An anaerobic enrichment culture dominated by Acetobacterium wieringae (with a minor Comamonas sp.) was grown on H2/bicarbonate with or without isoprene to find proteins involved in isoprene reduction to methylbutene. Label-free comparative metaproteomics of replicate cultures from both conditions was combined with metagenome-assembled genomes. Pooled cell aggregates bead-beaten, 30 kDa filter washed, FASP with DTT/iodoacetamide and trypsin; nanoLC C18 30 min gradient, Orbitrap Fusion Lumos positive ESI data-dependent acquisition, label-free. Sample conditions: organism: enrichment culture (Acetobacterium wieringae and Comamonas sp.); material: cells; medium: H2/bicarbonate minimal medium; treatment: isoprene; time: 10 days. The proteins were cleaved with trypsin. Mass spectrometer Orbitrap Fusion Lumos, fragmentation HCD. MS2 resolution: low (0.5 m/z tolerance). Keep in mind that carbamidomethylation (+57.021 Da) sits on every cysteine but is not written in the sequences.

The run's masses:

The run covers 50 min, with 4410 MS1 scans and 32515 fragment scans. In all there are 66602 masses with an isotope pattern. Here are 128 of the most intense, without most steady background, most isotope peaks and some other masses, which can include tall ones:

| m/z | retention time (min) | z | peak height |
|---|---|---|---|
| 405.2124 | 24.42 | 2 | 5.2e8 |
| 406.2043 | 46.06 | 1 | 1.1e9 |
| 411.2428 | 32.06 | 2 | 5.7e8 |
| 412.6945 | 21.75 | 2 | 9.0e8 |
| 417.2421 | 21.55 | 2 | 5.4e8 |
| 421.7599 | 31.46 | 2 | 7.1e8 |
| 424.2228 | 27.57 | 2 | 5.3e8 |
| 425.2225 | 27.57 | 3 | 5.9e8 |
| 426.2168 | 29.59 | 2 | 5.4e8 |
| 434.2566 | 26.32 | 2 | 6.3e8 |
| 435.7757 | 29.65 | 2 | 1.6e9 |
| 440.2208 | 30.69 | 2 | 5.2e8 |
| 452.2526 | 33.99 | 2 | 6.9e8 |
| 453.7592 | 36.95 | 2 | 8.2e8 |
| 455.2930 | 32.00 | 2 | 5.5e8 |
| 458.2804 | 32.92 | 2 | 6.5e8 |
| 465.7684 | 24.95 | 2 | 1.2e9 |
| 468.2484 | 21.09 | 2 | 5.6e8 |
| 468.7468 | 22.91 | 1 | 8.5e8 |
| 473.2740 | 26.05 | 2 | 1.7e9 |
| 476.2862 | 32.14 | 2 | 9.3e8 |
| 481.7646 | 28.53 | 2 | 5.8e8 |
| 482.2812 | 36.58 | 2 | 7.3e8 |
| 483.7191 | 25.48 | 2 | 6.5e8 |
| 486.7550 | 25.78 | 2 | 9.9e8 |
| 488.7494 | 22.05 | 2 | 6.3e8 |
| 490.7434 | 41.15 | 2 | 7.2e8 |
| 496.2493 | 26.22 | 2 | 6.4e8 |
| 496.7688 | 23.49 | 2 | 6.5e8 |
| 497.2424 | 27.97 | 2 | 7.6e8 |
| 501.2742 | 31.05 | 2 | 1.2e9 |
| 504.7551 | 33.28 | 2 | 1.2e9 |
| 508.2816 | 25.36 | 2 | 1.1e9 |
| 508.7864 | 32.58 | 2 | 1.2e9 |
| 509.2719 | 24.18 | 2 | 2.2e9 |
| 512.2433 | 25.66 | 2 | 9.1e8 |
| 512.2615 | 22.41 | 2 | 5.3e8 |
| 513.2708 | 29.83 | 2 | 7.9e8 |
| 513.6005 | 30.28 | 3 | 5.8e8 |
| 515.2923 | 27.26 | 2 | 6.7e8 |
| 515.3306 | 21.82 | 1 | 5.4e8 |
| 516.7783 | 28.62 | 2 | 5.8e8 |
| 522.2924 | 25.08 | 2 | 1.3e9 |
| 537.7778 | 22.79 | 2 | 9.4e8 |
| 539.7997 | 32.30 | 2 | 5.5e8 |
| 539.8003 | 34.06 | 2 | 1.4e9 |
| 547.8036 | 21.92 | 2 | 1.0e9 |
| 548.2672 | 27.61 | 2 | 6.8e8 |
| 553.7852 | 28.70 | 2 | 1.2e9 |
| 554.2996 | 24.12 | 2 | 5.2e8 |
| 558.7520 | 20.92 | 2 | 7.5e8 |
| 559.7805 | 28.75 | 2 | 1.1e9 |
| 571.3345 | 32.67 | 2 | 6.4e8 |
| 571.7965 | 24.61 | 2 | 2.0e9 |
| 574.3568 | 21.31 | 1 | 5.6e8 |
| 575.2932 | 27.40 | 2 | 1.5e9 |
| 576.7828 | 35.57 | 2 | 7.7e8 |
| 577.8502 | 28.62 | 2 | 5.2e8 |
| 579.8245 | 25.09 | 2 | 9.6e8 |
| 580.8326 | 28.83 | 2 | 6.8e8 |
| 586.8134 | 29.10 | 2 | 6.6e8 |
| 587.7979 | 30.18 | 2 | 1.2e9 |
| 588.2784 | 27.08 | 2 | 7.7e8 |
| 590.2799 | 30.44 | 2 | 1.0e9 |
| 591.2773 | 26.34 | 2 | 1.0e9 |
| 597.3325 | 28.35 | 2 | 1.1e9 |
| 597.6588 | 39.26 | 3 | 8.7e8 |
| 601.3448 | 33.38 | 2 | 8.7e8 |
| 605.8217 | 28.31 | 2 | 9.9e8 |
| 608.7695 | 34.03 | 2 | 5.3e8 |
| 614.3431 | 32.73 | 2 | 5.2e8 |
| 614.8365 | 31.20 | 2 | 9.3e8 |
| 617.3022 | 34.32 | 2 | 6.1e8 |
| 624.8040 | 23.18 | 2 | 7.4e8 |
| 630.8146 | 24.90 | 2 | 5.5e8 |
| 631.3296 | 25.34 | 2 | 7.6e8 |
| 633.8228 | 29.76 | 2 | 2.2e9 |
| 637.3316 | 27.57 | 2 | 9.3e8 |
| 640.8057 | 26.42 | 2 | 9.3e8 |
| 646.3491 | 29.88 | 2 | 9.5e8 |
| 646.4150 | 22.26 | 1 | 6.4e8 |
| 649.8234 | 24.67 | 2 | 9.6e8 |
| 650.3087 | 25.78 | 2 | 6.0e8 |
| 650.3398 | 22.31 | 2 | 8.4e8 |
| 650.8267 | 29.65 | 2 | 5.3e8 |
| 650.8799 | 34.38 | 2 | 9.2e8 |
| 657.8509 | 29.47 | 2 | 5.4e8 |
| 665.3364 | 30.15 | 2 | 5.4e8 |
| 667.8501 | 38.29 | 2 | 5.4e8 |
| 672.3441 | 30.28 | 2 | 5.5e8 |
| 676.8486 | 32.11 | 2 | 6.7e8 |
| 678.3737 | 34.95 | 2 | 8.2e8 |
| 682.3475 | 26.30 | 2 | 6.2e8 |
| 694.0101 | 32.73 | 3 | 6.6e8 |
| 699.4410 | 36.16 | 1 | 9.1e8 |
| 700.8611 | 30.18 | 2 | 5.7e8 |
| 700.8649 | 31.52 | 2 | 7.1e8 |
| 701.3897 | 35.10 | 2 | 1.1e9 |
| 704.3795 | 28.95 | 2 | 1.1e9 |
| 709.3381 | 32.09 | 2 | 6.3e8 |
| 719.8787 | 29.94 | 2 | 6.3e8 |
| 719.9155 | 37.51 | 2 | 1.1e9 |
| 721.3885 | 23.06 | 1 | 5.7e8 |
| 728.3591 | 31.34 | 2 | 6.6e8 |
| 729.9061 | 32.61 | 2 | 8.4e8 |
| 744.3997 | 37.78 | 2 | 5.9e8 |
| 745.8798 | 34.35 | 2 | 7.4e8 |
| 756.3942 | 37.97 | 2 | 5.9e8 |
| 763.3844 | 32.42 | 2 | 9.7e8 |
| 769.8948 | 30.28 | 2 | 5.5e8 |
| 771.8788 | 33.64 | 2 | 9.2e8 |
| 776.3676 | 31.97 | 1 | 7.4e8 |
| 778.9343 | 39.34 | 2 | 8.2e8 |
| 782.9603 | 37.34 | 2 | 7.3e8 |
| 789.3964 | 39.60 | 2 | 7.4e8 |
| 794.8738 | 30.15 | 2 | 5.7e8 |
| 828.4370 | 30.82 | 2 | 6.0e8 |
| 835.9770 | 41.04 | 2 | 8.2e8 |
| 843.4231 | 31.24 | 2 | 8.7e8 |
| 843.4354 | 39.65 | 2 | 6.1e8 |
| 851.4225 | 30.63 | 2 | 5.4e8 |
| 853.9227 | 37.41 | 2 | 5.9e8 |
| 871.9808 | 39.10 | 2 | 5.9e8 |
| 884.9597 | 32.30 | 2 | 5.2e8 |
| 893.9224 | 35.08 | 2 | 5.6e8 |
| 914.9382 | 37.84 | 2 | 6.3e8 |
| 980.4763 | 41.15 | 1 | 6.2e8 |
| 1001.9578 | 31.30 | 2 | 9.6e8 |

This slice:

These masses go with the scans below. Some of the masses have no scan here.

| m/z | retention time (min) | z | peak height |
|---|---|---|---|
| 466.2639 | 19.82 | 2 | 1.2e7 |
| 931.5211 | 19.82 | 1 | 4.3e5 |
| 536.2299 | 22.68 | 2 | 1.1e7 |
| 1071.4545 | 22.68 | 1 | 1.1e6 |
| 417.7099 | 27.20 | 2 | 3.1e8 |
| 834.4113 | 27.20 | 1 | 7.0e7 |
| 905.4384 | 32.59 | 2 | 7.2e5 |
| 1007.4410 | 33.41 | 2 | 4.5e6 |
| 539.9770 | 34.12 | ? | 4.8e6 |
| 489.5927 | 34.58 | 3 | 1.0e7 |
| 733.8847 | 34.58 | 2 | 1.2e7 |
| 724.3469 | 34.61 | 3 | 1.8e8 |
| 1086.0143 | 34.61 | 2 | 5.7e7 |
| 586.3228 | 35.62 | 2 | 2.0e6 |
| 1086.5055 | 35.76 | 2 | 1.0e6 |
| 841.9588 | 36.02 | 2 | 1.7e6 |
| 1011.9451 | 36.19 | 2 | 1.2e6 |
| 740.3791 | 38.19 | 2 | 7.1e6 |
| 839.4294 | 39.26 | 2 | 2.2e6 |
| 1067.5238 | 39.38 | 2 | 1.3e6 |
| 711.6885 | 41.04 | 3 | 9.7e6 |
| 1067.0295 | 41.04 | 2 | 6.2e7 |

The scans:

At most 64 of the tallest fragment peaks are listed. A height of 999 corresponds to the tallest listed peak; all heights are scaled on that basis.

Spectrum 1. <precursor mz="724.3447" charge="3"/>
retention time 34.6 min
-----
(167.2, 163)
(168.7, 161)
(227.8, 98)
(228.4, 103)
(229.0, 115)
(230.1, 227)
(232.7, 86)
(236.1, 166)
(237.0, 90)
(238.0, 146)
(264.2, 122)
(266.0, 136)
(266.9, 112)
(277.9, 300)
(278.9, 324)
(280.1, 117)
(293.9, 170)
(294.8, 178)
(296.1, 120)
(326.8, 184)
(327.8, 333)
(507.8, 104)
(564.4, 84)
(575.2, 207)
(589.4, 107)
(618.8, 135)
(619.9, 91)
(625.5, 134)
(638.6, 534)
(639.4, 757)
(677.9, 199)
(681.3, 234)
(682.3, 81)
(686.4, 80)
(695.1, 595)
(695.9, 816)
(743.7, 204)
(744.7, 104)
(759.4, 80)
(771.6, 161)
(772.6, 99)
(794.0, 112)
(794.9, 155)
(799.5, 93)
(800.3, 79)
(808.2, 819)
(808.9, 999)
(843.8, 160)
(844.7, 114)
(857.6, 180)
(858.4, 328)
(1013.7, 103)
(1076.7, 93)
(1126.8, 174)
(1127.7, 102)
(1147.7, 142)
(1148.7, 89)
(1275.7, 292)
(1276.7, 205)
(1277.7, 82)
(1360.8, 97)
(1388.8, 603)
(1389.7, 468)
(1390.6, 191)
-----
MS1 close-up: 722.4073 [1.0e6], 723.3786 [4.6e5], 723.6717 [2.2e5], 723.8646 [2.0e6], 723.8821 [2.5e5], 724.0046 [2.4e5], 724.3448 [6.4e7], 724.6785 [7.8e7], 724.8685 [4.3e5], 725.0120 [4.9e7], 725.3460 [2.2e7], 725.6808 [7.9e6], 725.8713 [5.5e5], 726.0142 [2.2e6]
Explained peaks: {"686.4": "y5", "771.6": "b7", "1076.7": "b10 +PHA", "1147.7": "b11 +A", "1275.7": "b12 +Q", "638.6": "b12 2+", "1388.8": "b13 +L", "695.1": "b13 2+", "743.7": "b14 2+ +P", "808.2": "b15 2+ +E", "857.6": "b16 2+ +V", "772.6": "b7 M+1", "1148.7": "b11 M+1", "1276.7": "b12 M+1", "1389.7": "b13 M+1"}
Putative peptide: VYAGNEHPHAAQLPEVYEF (near certain, 99%)

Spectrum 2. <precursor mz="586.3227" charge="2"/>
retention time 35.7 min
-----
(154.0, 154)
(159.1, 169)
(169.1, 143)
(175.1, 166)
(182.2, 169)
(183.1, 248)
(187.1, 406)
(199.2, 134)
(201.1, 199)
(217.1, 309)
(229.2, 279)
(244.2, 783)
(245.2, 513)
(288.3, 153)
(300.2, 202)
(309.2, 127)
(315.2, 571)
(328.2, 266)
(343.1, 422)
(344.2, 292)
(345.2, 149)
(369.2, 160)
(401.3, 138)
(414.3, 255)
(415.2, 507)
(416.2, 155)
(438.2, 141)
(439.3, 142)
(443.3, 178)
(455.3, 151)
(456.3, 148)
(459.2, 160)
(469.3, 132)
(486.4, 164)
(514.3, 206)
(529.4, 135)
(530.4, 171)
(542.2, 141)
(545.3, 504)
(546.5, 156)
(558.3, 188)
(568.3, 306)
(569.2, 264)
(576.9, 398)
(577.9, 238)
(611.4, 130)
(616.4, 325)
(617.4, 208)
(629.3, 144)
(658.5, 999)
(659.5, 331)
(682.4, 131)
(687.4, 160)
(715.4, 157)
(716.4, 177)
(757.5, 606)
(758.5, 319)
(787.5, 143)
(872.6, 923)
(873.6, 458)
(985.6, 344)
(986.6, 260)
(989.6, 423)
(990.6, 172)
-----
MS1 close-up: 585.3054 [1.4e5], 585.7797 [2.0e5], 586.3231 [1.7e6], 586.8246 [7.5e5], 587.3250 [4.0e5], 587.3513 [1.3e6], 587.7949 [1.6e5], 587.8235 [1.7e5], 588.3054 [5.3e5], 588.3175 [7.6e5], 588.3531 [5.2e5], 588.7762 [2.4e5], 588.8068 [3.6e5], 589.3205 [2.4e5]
Explained peaks: {"244.2": "y2 +PK", "315.2": "y3 +A", "414.3": "y4 +V", "545.3": "y5 +M", "658.5": "y6 +I", "757.5": "y7 +V", "872.6": "y8 +D", "985.6": "y9 +L", "187.1": "b2 +AD", "300.2": "b3 +L", "415.2": "b4 +D", "514.3": "b5 +V", "169.1": "b2-H2O", "159.1": "a2", "416.2": "b4 M+1", "546.5": "y5 M+1", "659.5": "y6 M+1", "873.6": "y8 M+1", "986.6": "y9 M+1"}
Putative peptide: ADLDVIMVAPK (near certain, 99%)

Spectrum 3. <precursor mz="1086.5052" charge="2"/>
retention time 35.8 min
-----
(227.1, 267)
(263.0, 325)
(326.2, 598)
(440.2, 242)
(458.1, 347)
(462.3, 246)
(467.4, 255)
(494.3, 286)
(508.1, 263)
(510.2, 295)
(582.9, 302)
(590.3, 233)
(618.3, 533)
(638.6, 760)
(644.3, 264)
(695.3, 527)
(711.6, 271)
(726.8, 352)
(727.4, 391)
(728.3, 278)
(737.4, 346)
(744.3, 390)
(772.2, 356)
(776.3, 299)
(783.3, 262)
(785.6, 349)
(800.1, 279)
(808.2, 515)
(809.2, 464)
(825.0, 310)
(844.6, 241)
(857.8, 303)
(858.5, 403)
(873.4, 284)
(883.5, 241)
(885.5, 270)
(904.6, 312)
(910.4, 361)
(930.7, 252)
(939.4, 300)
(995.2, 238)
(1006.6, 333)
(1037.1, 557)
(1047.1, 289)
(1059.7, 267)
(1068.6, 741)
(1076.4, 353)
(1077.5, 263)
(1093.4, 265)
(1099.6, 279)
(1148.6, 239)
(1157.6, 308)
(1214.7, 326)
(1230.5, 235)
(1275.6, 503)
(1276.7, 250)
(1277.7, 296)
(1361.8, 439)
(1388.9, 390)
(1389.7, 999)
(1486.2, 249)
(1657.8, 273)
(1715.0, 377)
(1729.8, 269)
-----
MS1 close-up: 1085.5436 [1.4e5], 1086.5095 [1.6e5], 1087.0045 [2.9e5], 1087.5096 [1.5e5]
Explained peaks: {"458.1": "y3 +YEF", "783.3": "y6 +PEV", "1037.1": "y18 2+", "263.0": "b2 +VY", "772.2": "b7", "1006.6": "b9 +PH", "1148.6": "b11 +AA", "1389.7": "b13 +QL", "695.3": "b13 2+", "1715.0": "b16 +PEV", "440.2": "y3-H2O", "618.3": "b6-NH3", "1059.7": "b10-H2O"}
Putative peptide: VYAGN[Deamidated]EHPHAAQLPEVYEF (very likely, 90%)

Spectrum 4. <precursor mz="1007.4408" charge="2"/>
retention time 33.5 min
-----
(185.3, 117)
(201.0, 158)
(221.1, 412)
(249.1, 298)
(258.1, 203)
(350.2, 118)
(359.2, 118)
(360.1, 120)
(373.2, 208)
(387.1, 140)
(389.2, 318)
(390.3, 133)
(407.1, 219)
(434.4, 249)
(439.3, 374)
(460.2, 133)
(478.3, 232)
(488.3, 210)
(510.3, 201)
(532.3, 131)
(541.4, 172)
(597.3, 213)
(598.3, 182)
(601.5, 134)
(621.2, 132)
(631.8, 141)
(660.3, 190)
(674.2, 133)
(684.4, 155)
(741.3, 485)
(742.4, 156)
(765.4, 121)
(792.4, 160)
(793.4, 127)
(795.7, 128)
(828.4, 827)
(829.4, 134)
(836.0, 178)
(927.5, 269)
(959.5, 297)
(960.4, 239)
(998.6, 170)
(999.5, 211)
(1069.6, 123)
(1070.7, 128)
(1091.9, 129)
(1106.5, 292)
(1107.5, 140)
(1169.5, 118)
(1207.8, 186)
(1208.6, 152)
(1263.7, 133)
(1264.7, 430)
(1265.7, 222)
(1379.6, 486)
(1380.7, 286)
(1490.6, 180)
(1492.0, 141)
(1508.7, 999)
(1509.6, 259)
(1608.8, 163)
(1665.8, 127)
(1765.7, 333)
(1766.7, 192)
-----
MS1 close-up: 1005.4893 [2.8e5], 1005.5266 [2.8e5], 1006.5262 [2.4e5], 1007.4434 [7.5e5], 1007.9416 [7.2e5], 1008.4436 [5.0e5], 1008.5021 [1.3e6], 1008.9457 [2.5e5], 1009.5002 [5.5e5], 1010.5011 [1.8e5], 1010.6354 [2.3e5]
Explained peaks: {"439.3": "y3 +YEK", "510.3": "y4 +A", "597.3": "y5 +S", "684.4": "y6 +S", "741.3": "y7 +G", "828.4": "y8 +S", "959.5": "y9 +M", "1106.5": "y10 +F", "1264.7": "y12 +GT", "1379.6": "y13 +D", "1508.7": "y14 +E", "1765.7": "y17 +TGV", "249.1": "b2 +TF", "350.2": "b3 +T", "407.1": "b4 +G", "258.1": "y2-H2O", "1490.6": "y14-H2O", "389.2": "b4-H2O", "488.3": "b5-H2O", "221.1": "a2", "478.3": "a5", "998.6": "parent-H2O 2+", "742.4": "y7 M+1", "829.4": "y8 M+1", "1107.5": "y10 M+1", "1265.7": "y12 M+1", "1380.7": "y13 M+1", "1509.6": "y14 M+1", "1766.7": "y17 M+1"}
Putative peptide: TFTGVEDGTFMSGSSAYEK (near certain, 99%)

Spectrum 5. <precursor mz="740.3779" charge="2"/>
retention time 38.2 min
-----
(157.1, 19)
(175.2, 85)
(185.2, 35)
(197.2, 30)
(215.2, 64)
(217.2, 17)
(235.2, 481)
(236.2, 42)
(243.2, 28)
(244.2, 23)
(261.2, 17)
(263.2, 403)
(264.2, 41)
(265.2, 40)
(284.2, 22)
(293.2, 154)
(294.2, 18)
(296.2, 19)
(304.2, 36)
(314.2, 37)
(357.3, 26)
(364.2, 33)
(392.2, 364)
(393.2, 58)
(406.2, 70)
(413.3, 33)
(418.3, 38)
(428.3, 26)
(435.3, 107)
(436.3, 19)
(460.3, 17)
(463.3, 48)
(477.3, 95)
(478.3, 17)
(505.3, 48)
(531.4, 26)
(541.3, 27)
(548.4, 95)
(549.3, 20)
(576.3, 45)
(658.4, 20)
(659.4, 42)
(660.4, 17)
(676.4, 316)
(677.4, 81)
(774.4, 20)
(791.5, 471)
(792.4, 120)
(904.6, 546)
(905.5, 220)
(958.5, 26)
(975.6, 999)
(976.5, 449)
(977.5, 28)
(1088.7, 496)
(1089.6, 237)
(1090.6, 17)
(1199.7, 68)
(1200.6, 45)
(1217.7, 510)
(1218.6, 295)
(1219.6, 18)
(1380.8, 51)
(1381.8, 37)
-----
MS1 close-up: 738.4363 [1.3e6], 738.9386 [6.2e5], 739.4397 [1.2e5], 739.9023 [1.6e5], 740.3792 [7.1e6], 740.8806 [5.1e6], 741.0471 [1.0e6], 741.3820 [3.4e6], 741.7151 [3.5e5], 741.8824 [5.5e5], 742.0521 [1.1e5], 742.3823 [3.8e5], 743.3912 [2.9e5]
Explained peaks: {"175.2": "y1 +R", "304.2": "y2 +E", "435.3": "y3 +M", "548.4": "y4 +I", "676.4": "y5 +Q", "791.5": "y6 +D", "904.6": "y7 +L", "975.6": "y8 +A", "1088.7": "y9 +I", "1217.7": "y10 +E", "1380.8": "y11 +Y", "263.2": "b2 +VY", "392.2": "b3 +E", "505.3": "b4 +I", "576.3": "b5 +A", "157.1": "y1-H2O", "418.3": "y3-NH3", "531.4": "y4-NH3", "658.4": "y5-H2O", "659.4": "y5-NH3", "774.4": "y6-NH3", "958.5": "y8-NH3", "1199.7": "y10-H2O", "235.2": "a2", "364.2": "a3", "477.3": "a4", "393.2": "b3 M+1", "436.3": "y3 M+1", "549.3": "y4 M+1", "660.4": "y5-NH3 M+1", "677.4": "y5 M+1", "792.4": "y6 M+1", "905.5": "y7 M+1", "976.5": "y8 M+1", "1089.6": "y9 M+1", "1218.6": "y10 M+1", "1381.8": "y11 M+1"}
Putative peptide: VYEIALDQIMER (near certain, 99%)

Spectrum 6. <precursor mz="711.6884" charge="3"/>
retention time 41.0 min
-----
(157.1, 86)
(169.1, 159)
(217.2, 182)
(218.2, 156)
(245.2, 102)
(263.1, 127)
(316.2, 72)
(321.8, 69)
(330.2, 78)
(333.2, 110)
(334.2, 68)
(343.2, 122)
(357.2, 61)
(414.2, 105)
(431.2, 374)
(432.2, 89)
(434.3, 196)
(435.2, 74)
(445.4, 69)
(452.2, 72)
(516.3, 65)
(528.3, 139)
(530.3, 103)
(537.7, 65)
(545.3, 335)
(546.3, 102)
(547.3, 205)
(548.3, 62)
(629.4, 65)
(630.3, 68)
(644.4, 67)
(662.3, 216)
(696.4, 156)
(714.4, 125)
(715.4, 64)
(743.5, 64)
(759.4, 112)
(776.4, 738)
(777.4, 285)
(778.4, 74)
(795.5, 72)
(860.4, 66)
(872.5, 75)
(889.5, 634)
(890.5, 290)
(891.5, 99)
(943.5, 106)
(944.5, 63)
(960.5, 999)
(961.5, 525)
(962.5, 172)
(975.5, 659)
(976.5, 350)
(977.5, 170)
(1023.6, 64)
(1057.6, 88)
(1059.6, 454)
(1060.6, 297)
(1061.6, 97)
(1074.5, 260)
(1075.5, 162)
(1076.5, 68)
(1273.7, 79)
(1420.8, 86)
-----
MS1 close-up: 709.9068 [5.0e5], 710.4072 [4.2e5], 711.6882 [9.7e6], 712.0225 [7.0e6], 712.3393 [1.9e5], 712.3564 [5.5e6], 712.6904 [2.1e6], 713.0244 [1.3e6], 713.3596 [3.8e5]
Explained peaks: {"218.2": "y2 +AK", "333.2": "y3 +D", "434.3": "y4 +T", "547.3": "y5 +L", "662.3": "y6 +D", "776.4": "y7 +N", "889.5": "y8 +I", "445.4": "y8 2+", "960.5": "y9 +A", "1059.6": "y10 +V", "1273.7": "y12 +DV", "1420.8": "y13 +F", "245.2": "b2 +LM", "431.2": "b4 +AD", "545.3": "b5 +N", "321.8": "b6 2+ +P", "357.2": "b7 2+ +A", "860.4": "b8 +F", "975.5": "b9 +D", "1074.5": "b10 +V", "537.7": "b10 2+", "644.4": "y6-H2O", "759.4": "y7-NH3", "872.5": "y8-NH3", "943.5": "y9-NH3", "414.2": "b4-NH3", "528.3": "b5-NH3", "696.4": "b7-NH3", "217.2": "a2", "530.3": "y10 2+ or y5-NH3", "432.2": "b4 M+1", "435.2": "y4 M+1", "546.3": "b5 M+1", "548.3": "y5 M+1", "777.4": "y7 M+1", "890.5": "y8 M+1", "944.5": "y9-NH3 M+1", "961.5": "y9 M+1", "976.5": "b9 M+1", "1060.6": "y10 M+1", "1075.5": "b10 M+1"}
Putative peptide: LMADNPAFDVVAINDLTDAK (near certain, 99%)

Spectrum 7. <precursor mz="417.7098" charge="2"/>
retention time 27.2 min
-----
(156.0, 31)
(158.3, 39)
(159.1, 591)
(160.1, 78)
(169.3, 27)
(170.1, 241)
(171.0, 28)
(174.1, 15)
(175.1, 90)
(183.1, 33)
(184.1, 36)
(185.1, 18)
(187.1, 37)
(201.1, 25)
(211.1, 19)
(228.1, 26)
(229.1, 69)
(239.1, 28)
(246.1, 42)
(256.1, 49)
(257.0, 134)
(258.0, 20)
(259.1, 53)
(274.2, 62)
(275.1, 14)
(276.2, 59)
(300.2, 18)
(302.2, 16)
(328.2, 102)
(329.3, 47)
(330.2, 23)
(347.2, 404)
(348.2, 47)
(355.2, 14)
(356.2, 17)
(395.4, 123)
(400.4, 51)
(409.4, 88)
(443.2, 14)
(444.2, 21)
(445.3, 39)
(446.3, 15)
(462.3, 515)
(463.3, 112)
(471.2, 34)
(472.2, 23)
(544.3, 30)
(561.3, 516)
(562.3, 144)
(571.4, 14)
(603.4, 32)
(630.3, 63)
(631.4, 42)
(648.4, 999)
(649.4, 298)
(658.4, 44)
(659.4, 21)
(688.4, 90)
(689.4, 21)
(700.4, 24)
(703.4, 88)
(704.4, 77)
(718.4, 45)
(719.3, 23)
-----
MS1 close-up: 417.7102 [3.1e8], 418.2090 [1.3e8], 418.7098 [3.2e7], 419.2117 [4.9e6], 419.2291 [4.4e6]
Explained peaks: {"175.1": "y1 +R", "276.2": "y2 +T", "347.2": "y3 +A", "462.3": "y4 +D", "561.3": "y5 +V", "648.4": "y6 +S", "274.2": "b2 +WS", "259.1": "y2-NH3", "444.2": "y4-H2O", "445.3": "y4-NH3", "544.3": "y5-NH3", "630.3": "y6-H2O", "256.1": "b2-H2O", "355.2": "b3-H2O", "246.1": "a2", "446.3": "y4-NH3 M+1", "463.3": "y4 M+1", "562.3": "y5 M+1", "649.4": "y6 M+1"}
Putative peptide: WSVDATR (near certain, 99%)

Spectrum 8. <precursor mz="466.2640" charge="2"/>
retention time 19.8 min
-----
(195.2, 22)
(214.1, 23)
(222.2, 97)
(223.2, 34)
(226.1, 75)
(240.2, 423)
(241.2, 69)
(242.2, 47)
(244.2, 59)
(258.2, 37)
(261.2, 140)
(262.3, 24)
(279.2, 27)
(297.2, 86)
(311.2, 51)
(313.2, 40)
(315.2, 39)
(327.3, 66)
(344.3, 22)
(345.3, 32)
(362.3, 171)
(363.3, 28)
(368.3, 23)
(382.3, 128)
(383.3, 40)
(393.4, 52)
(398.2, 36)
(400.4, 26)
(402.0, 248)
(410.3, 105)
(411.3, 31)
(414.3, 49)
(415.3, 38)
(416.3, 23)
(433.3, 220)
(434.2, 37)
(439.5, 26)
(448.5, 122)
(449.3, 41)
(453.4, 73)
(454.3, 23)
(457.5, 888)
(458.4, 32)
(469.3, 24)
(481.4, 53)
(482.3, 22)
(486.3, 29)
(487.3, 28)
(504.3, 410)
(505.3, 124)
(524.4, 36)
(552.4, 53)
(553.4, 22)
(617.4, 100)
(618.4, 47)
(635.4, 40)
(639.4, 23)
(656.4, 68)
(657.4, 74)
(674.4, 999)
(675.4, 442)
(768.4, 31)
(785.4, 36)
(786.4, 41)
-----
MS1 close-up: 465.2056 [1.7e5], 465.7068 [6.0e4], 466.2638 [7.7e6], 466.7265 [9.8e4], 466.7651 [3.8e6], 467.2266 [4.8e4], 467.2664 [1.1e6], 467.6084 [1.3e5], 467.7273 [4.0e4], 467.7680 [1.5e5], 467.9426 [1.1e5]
Explained peaks: {"261.2": "y2 +NK", "362.3": "y3 +T", "433.3": "y4 +A", "504.3": "y5 +A", "617.4": "y6 +L", "674.4": "y7 +G", "402.0": "y8 2+ +K", "258.2": "b2 +EK", "315.2": "b3 +G", "486.3": "y5-H2O", "656.4": "y7-H2O", "657.4": "y7-NH3", "240.2": "b2-H2O", "297.2": "b3-H2O", "410.3": "b4-H2O", "481.4": "b5-H2O", "552.4": "b6-H2O", "768.4": "b8-NH3", "457.5": "parent-H2O 2+", "363.3": "y3 M+1", "434.2": "y4 M+1", "505.3": "y5 M+1", "618.4": "y6 M+1", "675.4": "y7 M+1"}
Putative peptide: EKGLAATNK (near certain, 99%)

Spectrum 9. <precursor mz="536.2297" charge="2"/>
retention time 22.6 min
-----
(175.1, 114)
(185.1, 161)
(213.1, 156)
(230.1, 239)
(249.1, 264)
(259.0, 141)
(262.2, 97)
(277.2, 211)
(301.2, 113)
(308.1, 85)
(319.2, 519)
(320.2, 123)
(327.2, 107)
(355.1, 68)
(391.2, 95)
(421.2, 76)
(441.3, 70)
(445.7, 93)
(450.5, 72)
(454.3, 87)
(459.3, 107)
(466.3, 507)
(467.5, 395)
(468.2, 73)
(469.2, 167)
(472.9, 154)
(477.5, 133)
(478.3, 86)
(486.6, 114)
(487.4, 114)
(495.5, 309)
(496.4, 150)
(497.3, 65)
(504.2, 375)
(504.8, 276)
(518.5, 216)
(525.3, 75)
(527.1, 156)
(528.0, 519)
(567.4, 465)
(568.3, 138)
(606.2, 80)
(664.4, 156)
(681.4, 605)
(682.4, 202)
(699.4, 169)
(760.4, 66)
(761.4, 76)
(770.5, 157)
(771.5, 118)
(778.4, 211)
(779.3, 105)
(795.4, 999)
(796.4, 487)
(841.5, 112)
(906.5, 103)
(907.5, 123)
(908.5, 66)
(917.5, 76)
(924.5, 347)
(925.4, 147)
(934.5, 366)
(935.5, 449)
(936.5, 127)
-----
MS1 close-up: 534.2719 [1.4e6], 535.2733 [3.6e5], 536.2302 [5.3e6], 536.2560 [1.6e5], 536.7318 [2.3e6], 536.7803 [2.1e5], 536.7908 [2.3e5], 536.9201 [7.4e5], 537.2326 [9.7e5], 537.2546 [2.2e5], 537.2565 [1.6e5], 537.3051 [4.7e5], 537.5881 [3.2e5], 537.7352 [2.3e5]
Explained peaks: {"175.1": "y1 +R", "262.2": "y2 +S", "319.2": "y3 +G", "466.3": "y4 +F", "567.4": "y5 +T", "681.4": "y6 +N", "795.4": "y7 +N", "924.5": "y8 +E", "277.2": "b2 +M[Oxidation]E", "391.2": "b3 +N", "606.2": "b5 +NT", "301.2": "y3-H2O", "664.4": "y6-NH3", "778.4": "y7-NH3", "906.5": "y8-H2O", "907.5": "y8-NH3", "249.1": "a2", "568.3": "y5 M+1", "682.4": "y6 M+1", "779.3": "y7-NH3 M+1", "796.4": "y7 M+1", "908.5": "y8-NH3 M+1", "925.4": "y8 M+1"}
Putative peptide: M[Oxidation]ENNTFGSR (near certain, 99%)

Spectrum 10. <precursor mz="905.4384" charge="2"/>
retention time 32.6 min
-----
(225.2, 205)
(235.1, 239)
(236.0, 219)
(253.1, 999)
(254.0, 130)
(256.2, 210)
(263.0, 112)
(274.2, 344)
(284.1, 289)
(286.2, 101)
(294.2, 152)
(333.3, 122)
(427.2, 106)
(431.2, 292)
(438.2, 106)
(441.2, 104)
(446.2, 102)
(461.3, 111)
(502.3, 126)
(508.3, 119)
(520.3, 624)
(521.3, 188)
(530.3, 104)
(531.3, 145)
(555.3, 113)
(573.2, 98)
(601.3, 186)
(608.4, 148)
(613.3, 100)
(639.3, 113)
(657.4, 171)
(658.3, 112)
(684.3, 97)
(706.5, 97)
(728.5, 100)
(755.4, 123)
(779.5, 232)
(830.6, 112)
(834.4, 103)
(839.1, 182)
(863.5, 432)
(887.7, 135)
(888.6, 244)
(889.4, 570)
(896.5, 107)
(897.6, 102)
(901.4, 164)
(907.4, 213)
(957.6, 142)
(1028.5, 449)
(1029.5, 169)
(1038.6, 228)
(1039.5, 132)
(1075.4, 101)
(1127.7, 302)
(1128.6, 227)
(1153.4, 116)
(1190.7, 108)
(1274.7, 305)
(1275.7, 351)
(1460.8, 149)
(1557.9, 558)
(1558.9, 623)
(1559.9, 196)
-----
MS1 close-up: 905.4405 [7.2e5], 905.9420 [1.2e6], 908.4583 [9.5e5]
Explained peaks: {"294.2": "y2 +FK", "520.3": "y4 +PE", "657.4": "y5 +H", "728.5": "y6 +A", "957.6": "y8 +TQ", "1028.5": "y9 +A", "1127.7": "y10 +V", "1274.7": "y11 +F", "1460.8": "y12 +W", "1557.9": "y13 +P", "779.5": "y13 2+", "253.1": "b2 +DH", "427.2": "b7 2+", "502.3": "y4-H2O", "639.3": "y5-H2O", "235.1": "b2-H2O", "225.2": "a2", "508.3": "a4", "896.5": "parent-H2O 2+", "521.3": "y4 M+1", "1029.5": "y9 M+1", "1128.6": "y10 M+1", "1558.9": "y13 M+1"}
Putative peptide: DHPWFVATQAHPEFK (near certain, 99%)

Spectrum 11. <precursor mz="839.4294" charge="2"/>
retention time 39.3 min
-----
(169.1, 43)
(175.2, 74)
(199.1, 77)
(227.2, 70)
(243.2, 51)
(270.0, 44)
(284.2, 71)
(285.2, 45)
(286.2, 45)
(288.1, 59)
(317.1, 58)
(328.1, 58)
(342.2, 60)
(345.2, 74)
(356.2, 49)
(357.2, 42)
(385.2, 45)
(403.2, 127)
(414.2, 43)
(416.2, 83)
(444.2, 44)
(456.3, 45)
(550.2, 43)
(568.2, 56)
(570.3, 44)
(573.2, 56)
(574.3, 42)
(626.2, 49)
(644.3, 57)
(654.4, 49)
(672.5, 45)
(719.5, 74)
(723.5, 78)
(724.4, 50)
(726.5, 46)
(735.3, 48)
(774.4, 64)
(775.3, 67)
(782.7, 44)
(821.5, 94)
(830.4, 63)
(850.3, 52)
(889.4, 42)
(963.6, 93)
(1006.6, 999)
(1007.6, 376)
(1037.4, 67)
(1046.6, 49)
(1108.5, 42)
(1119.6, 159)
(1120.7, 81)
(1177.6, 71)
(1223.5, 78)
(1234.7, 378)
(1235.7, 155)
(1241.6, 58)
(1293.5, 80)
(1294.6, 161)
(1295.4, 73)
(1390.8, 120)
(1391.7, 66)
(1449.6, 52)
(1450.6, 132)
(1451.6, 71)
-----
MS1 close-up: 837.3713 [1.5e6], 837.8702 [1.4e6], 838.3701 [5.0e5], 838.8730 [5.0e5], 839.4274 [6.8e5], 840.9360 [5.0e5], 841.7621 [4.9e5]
Explained peaks: {"175.2": "y1 +R", "568.2": "y4 +YTE", "1006.6": "y8", "1119.6": "y9 +I", "1234.7": "y10 +D", "1390.8": "y12 +GV", "288.1": "b3 +GVM", "345.2": "b4 +G", "444.2": "b5 +V", "672.5": "b7 +DI", "654.4": "b7-H2O", "317.1": "a4", "416.2": "a5", "644.3": "a7", "1007.6": "y8 M+1", "1120.7": "y9 M+1", "1235.7": "y10 M+1", "1391.7": "y12 M+1"}
Putative peptide: GVMGVDIPEVIYTER (near certain, 99%)

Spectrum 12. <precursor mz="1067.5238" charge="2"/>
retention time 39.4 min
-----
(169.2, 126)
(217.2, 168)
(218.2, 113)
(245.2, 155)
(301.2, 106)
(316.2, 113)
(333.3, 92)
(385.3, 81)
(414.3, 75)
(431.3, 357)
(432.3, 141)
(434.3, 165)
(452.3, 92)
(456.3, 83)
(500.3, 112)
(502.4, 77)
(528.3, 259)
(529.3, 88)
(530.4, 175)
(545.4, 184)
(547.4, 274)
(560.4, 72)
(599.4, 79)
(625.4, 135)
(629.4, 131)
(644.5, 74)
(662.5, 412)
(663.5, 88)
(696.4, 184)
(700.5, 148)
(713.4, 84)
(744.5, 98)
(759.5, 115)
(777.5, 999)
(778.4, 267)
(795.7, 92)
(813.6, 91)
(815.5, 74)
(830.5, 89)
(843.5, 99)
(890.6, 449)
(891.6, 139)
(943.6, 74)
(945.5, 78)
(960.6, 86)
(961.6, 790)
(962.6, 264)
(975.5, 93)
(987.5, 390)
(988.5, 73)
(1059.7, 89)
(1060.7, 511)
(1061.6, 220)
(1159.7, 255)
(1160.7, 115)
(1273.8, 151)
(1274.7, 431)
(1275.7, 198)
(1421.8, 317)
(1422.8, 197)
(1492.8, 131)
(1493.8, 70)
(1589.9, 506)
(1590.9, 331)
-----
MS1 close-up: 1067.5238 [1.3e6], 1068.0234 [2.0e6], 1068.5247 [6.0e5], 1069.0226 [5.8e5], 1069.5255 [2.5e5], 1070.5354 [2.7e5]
Relative to scan 6, this peptide measures about 0.99 Da heavier. Shared peaks include that scan's b4, b5, b9, y2, y3, y4, y5 and y6.
Explained peaks: {"218.2": "y2 +AK", "333.3": "y3 +D", "434.3": "y4 +T", "547.4": "y5 +L", "662.5": "y6 +D", "777.5": "y7 +N[Deamidated]", "890.6": "y8 +I", "961.6": "y9 +A", "1060.7": "y10 +V", "1159.7": "y11 +V", "1274.7": "y12 +D", "1421.8": "y13 +F", "1492.8": "y14 +A", "1589.9": "y15 +P", "795.7": "y15 2+", "945.5": "y18 2+ +ADN", "245.2": "b2 +LM", "316.2": "b3 +A", "431.3": "b4 +D", "545.4": "b5 +N", "713.4": "b7 +PA", "975.5": "b9 +FD", "530.4": "y5-NH3", "644.5": "y6-H2O", "759.5": "y7-H2O", "943.6": "y9-H2O", "414.3": "b4-NH3", "528.3": "b5-NH3", "625.4": "b6-NH3", "696.4": "b7-NH3", "217.2": "a2", "843.5": "b8-NH3 or y16-H2O 2+", "432.3": "b4 M+1", "529.3": "b5-NH3 M+1", "663.5": "y6 M+1", "778.4": "y7 M+1", "891.6": "y8 M+1", "962.6": "y9 M+1", "1061.6": "y10 M+1", "1160.7": "y11 M+1", "1275.7": "y12 M+1", "1422.8": "y13 M+1", "1493.8": "y14 M+1", "1590.9": "y15 M+1"}
Putative peptide: LMADNPAFDVVAIN[Deamidated]DLTDAK (near certain, 99%)

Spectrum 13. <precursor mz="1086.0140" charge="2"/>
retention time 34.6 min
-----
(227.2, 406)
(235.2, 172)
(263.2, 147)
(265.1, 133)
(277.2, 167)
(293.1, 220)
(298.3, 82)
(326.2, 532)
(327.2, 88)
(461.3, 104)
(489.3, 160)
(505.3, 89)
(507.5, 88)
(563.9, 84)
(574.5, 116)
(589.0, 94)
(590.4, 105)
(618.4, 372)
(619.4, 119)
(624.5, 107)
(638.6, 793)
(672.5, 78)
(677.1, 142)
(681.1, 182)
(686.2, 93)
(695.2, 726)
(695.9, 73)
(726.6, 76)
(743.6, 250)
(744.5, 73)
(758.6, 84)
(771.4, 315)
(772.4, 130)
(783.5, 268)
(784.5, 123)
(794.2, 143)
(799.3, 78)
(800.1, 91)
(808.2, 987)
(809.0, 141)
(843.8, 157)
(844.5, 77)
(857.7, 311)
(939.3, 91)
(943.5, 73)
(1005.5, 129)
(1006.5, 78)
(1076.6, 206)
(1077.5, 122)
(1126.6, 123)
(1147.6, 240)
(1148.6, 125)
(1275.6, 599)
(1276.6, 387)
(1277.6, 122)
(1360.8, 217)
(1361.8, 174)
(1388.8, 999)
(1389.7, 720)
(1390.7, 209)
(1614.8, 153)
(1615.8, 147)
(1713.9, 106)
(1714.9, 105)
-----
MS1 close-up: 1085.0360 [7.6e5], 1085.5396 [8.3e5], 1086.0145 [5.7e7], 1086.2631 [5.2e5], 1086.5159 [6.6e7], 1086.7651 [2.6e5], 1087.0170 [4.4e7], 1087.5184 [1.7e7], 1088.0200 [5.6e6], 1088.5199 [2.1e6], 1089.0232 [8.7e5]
The same neutral mass as scan 1, in a different charge state and at about the same time. The peaks in common include scan 1's b10, b11, b12, b12 2+, b13, b13 2+, b15 2+ and b16 2+.
Explained peaks: {"783.5": "y6", "263.2": "b2 +VY", "505.3": "b5 +AGN", "771.4": "b7 +EH", "1005.5": "b9 +PH", "1076.6": "b10 +A", "1147.6": "b11 +A", "574.5": "b11 2+", "1275.6": "b12 +Q", "638.6": "b12 2+", "1388.8": "b13 +L", "695.2": "b13 2+", "1614.8": "b15 +PE", "808.2": "b15 2+", "1713.9": "b16 +V", "857.7": "b16 2+", "277.2": "y2-H2O", "235.2": "a2", "772.4": "b7 M+1", "784.5": "y6 M+1", "1077.5": "b10 M+1", "1276.6": "b12 M+1", "1389.7": "b13 M+1", "1615.8": "b15 M+1", "1714.9": "b16 M+1"}
Putative peptide: VYAGNEHPHAAQLPEVYEF (near certain, 99%)

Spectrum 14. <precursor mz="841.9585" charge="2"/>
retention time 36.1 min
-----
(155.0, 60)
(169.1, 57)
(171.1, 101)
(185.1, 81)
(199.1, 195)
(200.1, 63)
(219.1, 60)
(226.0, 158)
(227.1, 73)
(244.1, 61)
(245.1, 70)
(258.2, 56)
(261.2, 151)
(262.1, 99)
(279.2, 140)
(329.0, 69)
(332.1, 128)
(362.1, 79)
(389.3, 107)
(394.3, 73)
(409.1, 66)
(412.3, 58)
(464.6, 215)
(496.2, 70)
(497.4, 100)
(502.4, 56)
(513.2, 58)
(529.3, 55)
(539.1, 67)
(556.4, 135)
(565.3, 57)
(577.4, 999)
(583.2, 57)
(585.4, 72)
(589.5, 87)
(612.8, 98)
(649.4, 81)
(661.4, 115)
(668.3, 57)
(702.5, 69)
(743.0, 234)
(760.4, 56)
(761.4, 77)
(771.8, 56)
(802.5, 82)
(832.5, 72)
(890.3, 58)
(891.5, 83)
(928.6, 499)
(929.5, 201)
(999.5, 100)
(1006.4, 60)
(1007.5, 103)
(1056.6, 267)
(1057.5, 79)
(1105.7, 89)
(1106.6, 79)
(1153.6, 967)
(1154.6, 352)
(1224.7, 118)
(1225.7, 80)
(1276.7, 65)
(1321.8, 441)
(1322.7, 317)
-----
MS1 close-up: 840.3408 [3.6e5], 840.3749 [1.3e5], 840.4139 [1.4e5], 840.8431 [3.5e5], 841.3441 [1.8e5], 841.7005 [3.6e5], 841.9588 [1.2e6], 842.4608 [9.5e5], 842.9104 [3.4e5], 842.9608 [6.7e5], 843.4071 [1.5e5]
Explained peaks: {"389.3": "y3 +ITR", "589.5": "y5 +AE", "702.5": "y6 +L", "928.6": "y8 +PE", "999.5": "y9 +A", "1056.6": "y10 +G", "1153.6": "y11 +P", "577.4": "y11 2+", "1224.7": "y12 +A", "612.8": "y12 2+", "1321.8": "y13 +P", "661.4": "y13 2+", "743.0": "y14 2+ +Y", "199.1": "b2 +VV", "362.1": "b3 +Y", "258.2": "y2-H2O", "1276.7": "b13-H2O", "171.1": "a2", "502.4": "a5", "929.5": "y8 M+1", "1057.5": "y10 M+1", "1154.6": "y11 M+1", "1225.7": "y12 M+1", "1322.7": "y13 M+1"}
Putative peptide: VVYPAPGAPELAEITR (near certain, 99%)

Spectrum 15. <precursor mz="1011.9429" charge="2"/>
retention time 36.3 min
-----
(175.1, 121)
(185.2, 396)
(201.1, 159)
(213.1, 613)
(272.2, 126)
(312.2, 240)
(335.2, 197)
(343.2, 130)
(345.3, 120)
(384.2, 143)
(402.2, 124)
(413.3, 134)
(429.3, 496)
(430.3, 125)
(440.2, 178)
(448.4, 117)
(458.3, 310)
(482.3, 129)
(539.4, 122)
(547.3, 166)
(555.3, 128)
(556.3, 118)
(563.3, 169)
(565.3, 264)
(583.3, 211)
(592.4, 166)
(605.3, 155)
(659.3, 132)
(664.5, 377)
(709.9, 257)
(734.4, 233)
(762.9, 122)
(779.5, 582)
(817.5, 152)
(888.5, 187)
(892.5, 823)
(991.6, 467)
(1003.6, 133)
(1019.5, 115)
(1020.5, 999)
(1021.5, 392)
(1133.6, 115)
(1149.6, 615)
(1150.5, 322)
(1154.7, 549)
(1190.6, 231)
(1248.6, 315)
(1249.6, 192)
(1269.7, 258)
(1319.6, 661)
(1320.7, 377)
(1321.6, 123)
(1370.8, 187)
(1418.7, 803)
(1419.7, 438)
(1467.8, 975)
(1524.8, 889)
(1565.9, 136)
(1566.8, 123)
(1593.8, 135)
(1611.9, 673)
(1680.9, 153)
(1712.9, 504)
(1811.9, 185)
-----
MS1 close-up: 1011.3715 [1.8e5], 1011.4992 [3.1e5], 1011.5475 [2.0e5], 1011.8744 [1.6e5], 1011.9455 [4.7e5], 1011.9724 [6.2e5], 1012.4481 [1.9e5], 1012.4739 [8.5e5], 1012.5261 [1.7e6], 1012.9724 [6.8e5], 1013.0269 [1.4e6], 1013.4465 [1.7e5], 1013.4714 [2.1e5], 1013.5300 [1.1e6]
Explained peaks: {"175.1": "y1 +R", "345.3": "y3 +GL", "659.3": "y6 +EGQ", "817.5": "y8 +GT", "888.5": "y9 +A", "1019.5": "y10 +M", "1133.6": "y11 +N", "1190.6": "y12 +G", "1418.7": "y14 +PM", "709.9": "y14 2+", "1565.9": "y15 +F", "458.3": "b5", "605.3": "b6 +F", "343.2": "b4-H2O", "440.2": "b5-H2O", "1419.7": "y14 M+1", "1566.8": "y15 M+1"}
Putative peptide: GDMGPFPMGNMAGTEGQGLR (very likely, 90%)

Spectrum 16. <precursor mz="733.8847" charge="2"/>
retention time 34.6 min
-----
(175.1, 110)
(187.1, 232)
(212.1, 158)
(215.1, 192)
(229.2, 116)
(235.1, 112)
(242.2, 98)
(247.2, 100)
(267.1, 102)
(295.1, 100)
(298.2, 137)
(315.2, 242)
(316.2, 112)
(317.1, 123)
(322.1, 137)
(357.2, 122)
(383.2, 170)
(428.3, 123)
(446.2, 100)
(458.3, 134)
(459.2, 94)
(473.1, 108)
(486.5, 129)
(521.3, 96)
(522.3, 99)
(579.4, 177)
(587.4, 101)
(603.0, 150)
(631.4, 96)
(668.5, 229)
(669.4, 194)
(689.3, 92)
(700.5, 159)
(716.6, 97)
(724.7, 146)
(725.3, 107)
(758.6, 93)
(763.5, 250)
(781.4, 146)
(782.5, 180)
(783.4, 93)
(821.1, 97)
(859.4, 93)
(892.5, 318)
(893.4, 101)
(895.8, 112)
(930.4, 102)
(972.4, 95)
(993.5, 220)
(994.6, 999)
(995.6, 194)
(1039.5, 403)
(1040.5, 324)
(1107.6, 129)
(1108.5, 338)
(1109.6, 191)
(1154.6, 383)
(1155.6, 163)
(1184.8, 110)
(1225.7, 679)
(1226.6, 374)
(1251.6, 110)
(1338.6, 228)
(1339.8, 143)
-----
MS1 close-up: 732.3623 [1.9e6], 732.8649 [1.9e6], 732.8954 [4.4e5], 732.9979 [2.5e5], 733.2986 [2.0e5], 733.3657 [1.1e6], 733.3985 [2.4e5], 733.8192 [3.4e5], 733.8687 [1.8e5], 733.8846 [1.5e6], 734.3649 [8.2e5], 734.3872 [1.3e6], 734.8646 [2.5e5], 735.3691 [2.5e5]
Explained peaks: {"175.1": "y1 +R", "322.1": "y2 +F", "579.4": "y4 +QE", "763.5": "y6 +AI", "892.5": "y7 +E", "1039.5": "y8 +F", "1154.6": "y9 +D", "1225.7": "y10 +A", "1338.6": "y11 +L", "242.2": "b2 +KL", "428.3": "b4 +AD", "295.1": "b3-H2O", "893.4": "y7 M+1", "1040.5": "y8 M+1", "1155.6": "y9 M+1", "1226.6": "y10 M+1"}
Putative peptide: KLADFEAIQEFR (near certain, 99%)

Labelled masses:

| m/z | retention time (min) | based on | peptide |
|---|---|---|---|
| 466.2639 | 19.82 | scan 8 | EKGLAATNK |
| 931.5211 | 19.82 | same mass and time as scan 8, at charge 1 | EKGLAATNK |
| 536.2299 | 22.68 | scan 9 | M[Oxidation]ENNTFGSR |
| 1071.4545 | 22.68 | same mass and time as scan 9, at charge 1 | M[Oxidation]ENNTFGSR |
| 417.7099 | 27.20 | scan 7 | WSVDATR |
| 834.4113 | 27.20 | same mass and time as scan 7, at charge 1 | WSVDATR |
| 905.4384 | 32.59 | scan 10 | DHPWFVATQAHPEFK |
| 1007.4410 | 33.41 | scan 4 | TFTGVEDGTFMSGSSAYEK |
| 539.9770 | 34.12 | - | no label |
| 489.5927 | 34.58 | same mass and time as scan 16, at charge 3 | KLADFEAIQEFR |
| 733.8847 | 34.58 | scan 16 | KLADFEAIQEFR |
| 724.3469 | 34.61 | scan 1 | VYAGNEHPHAAQLPEVYEF |
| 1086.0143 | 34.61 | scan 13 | VYAGNEHPHAAQLPEVYEF |
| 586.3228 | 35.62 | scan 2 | ADLDVIMVAPK |
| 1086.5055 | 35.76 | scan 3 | VYAGN[Deamidated]EHPHAAQLPEVYEF |
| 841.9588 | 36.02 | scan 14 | VVYPAPGAPELAEITR |
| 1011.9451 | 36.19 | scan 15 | GDMGPFPMGNMAGTEGQGLR |
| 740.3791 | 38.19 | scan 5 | VYEIALDQIMER |
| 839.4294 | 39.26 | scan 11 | GVMGVDIPEVIYTER |
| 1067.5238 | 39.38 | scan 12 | LMADNPAFDVVAIN[Deamidated]DLTDAK |
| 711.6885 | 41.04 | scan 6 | LMADNPAFDVVAINDLTDAK |
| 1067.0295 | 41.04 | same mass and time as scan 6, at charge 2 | LMADNPAFDVVAINDLTDAK |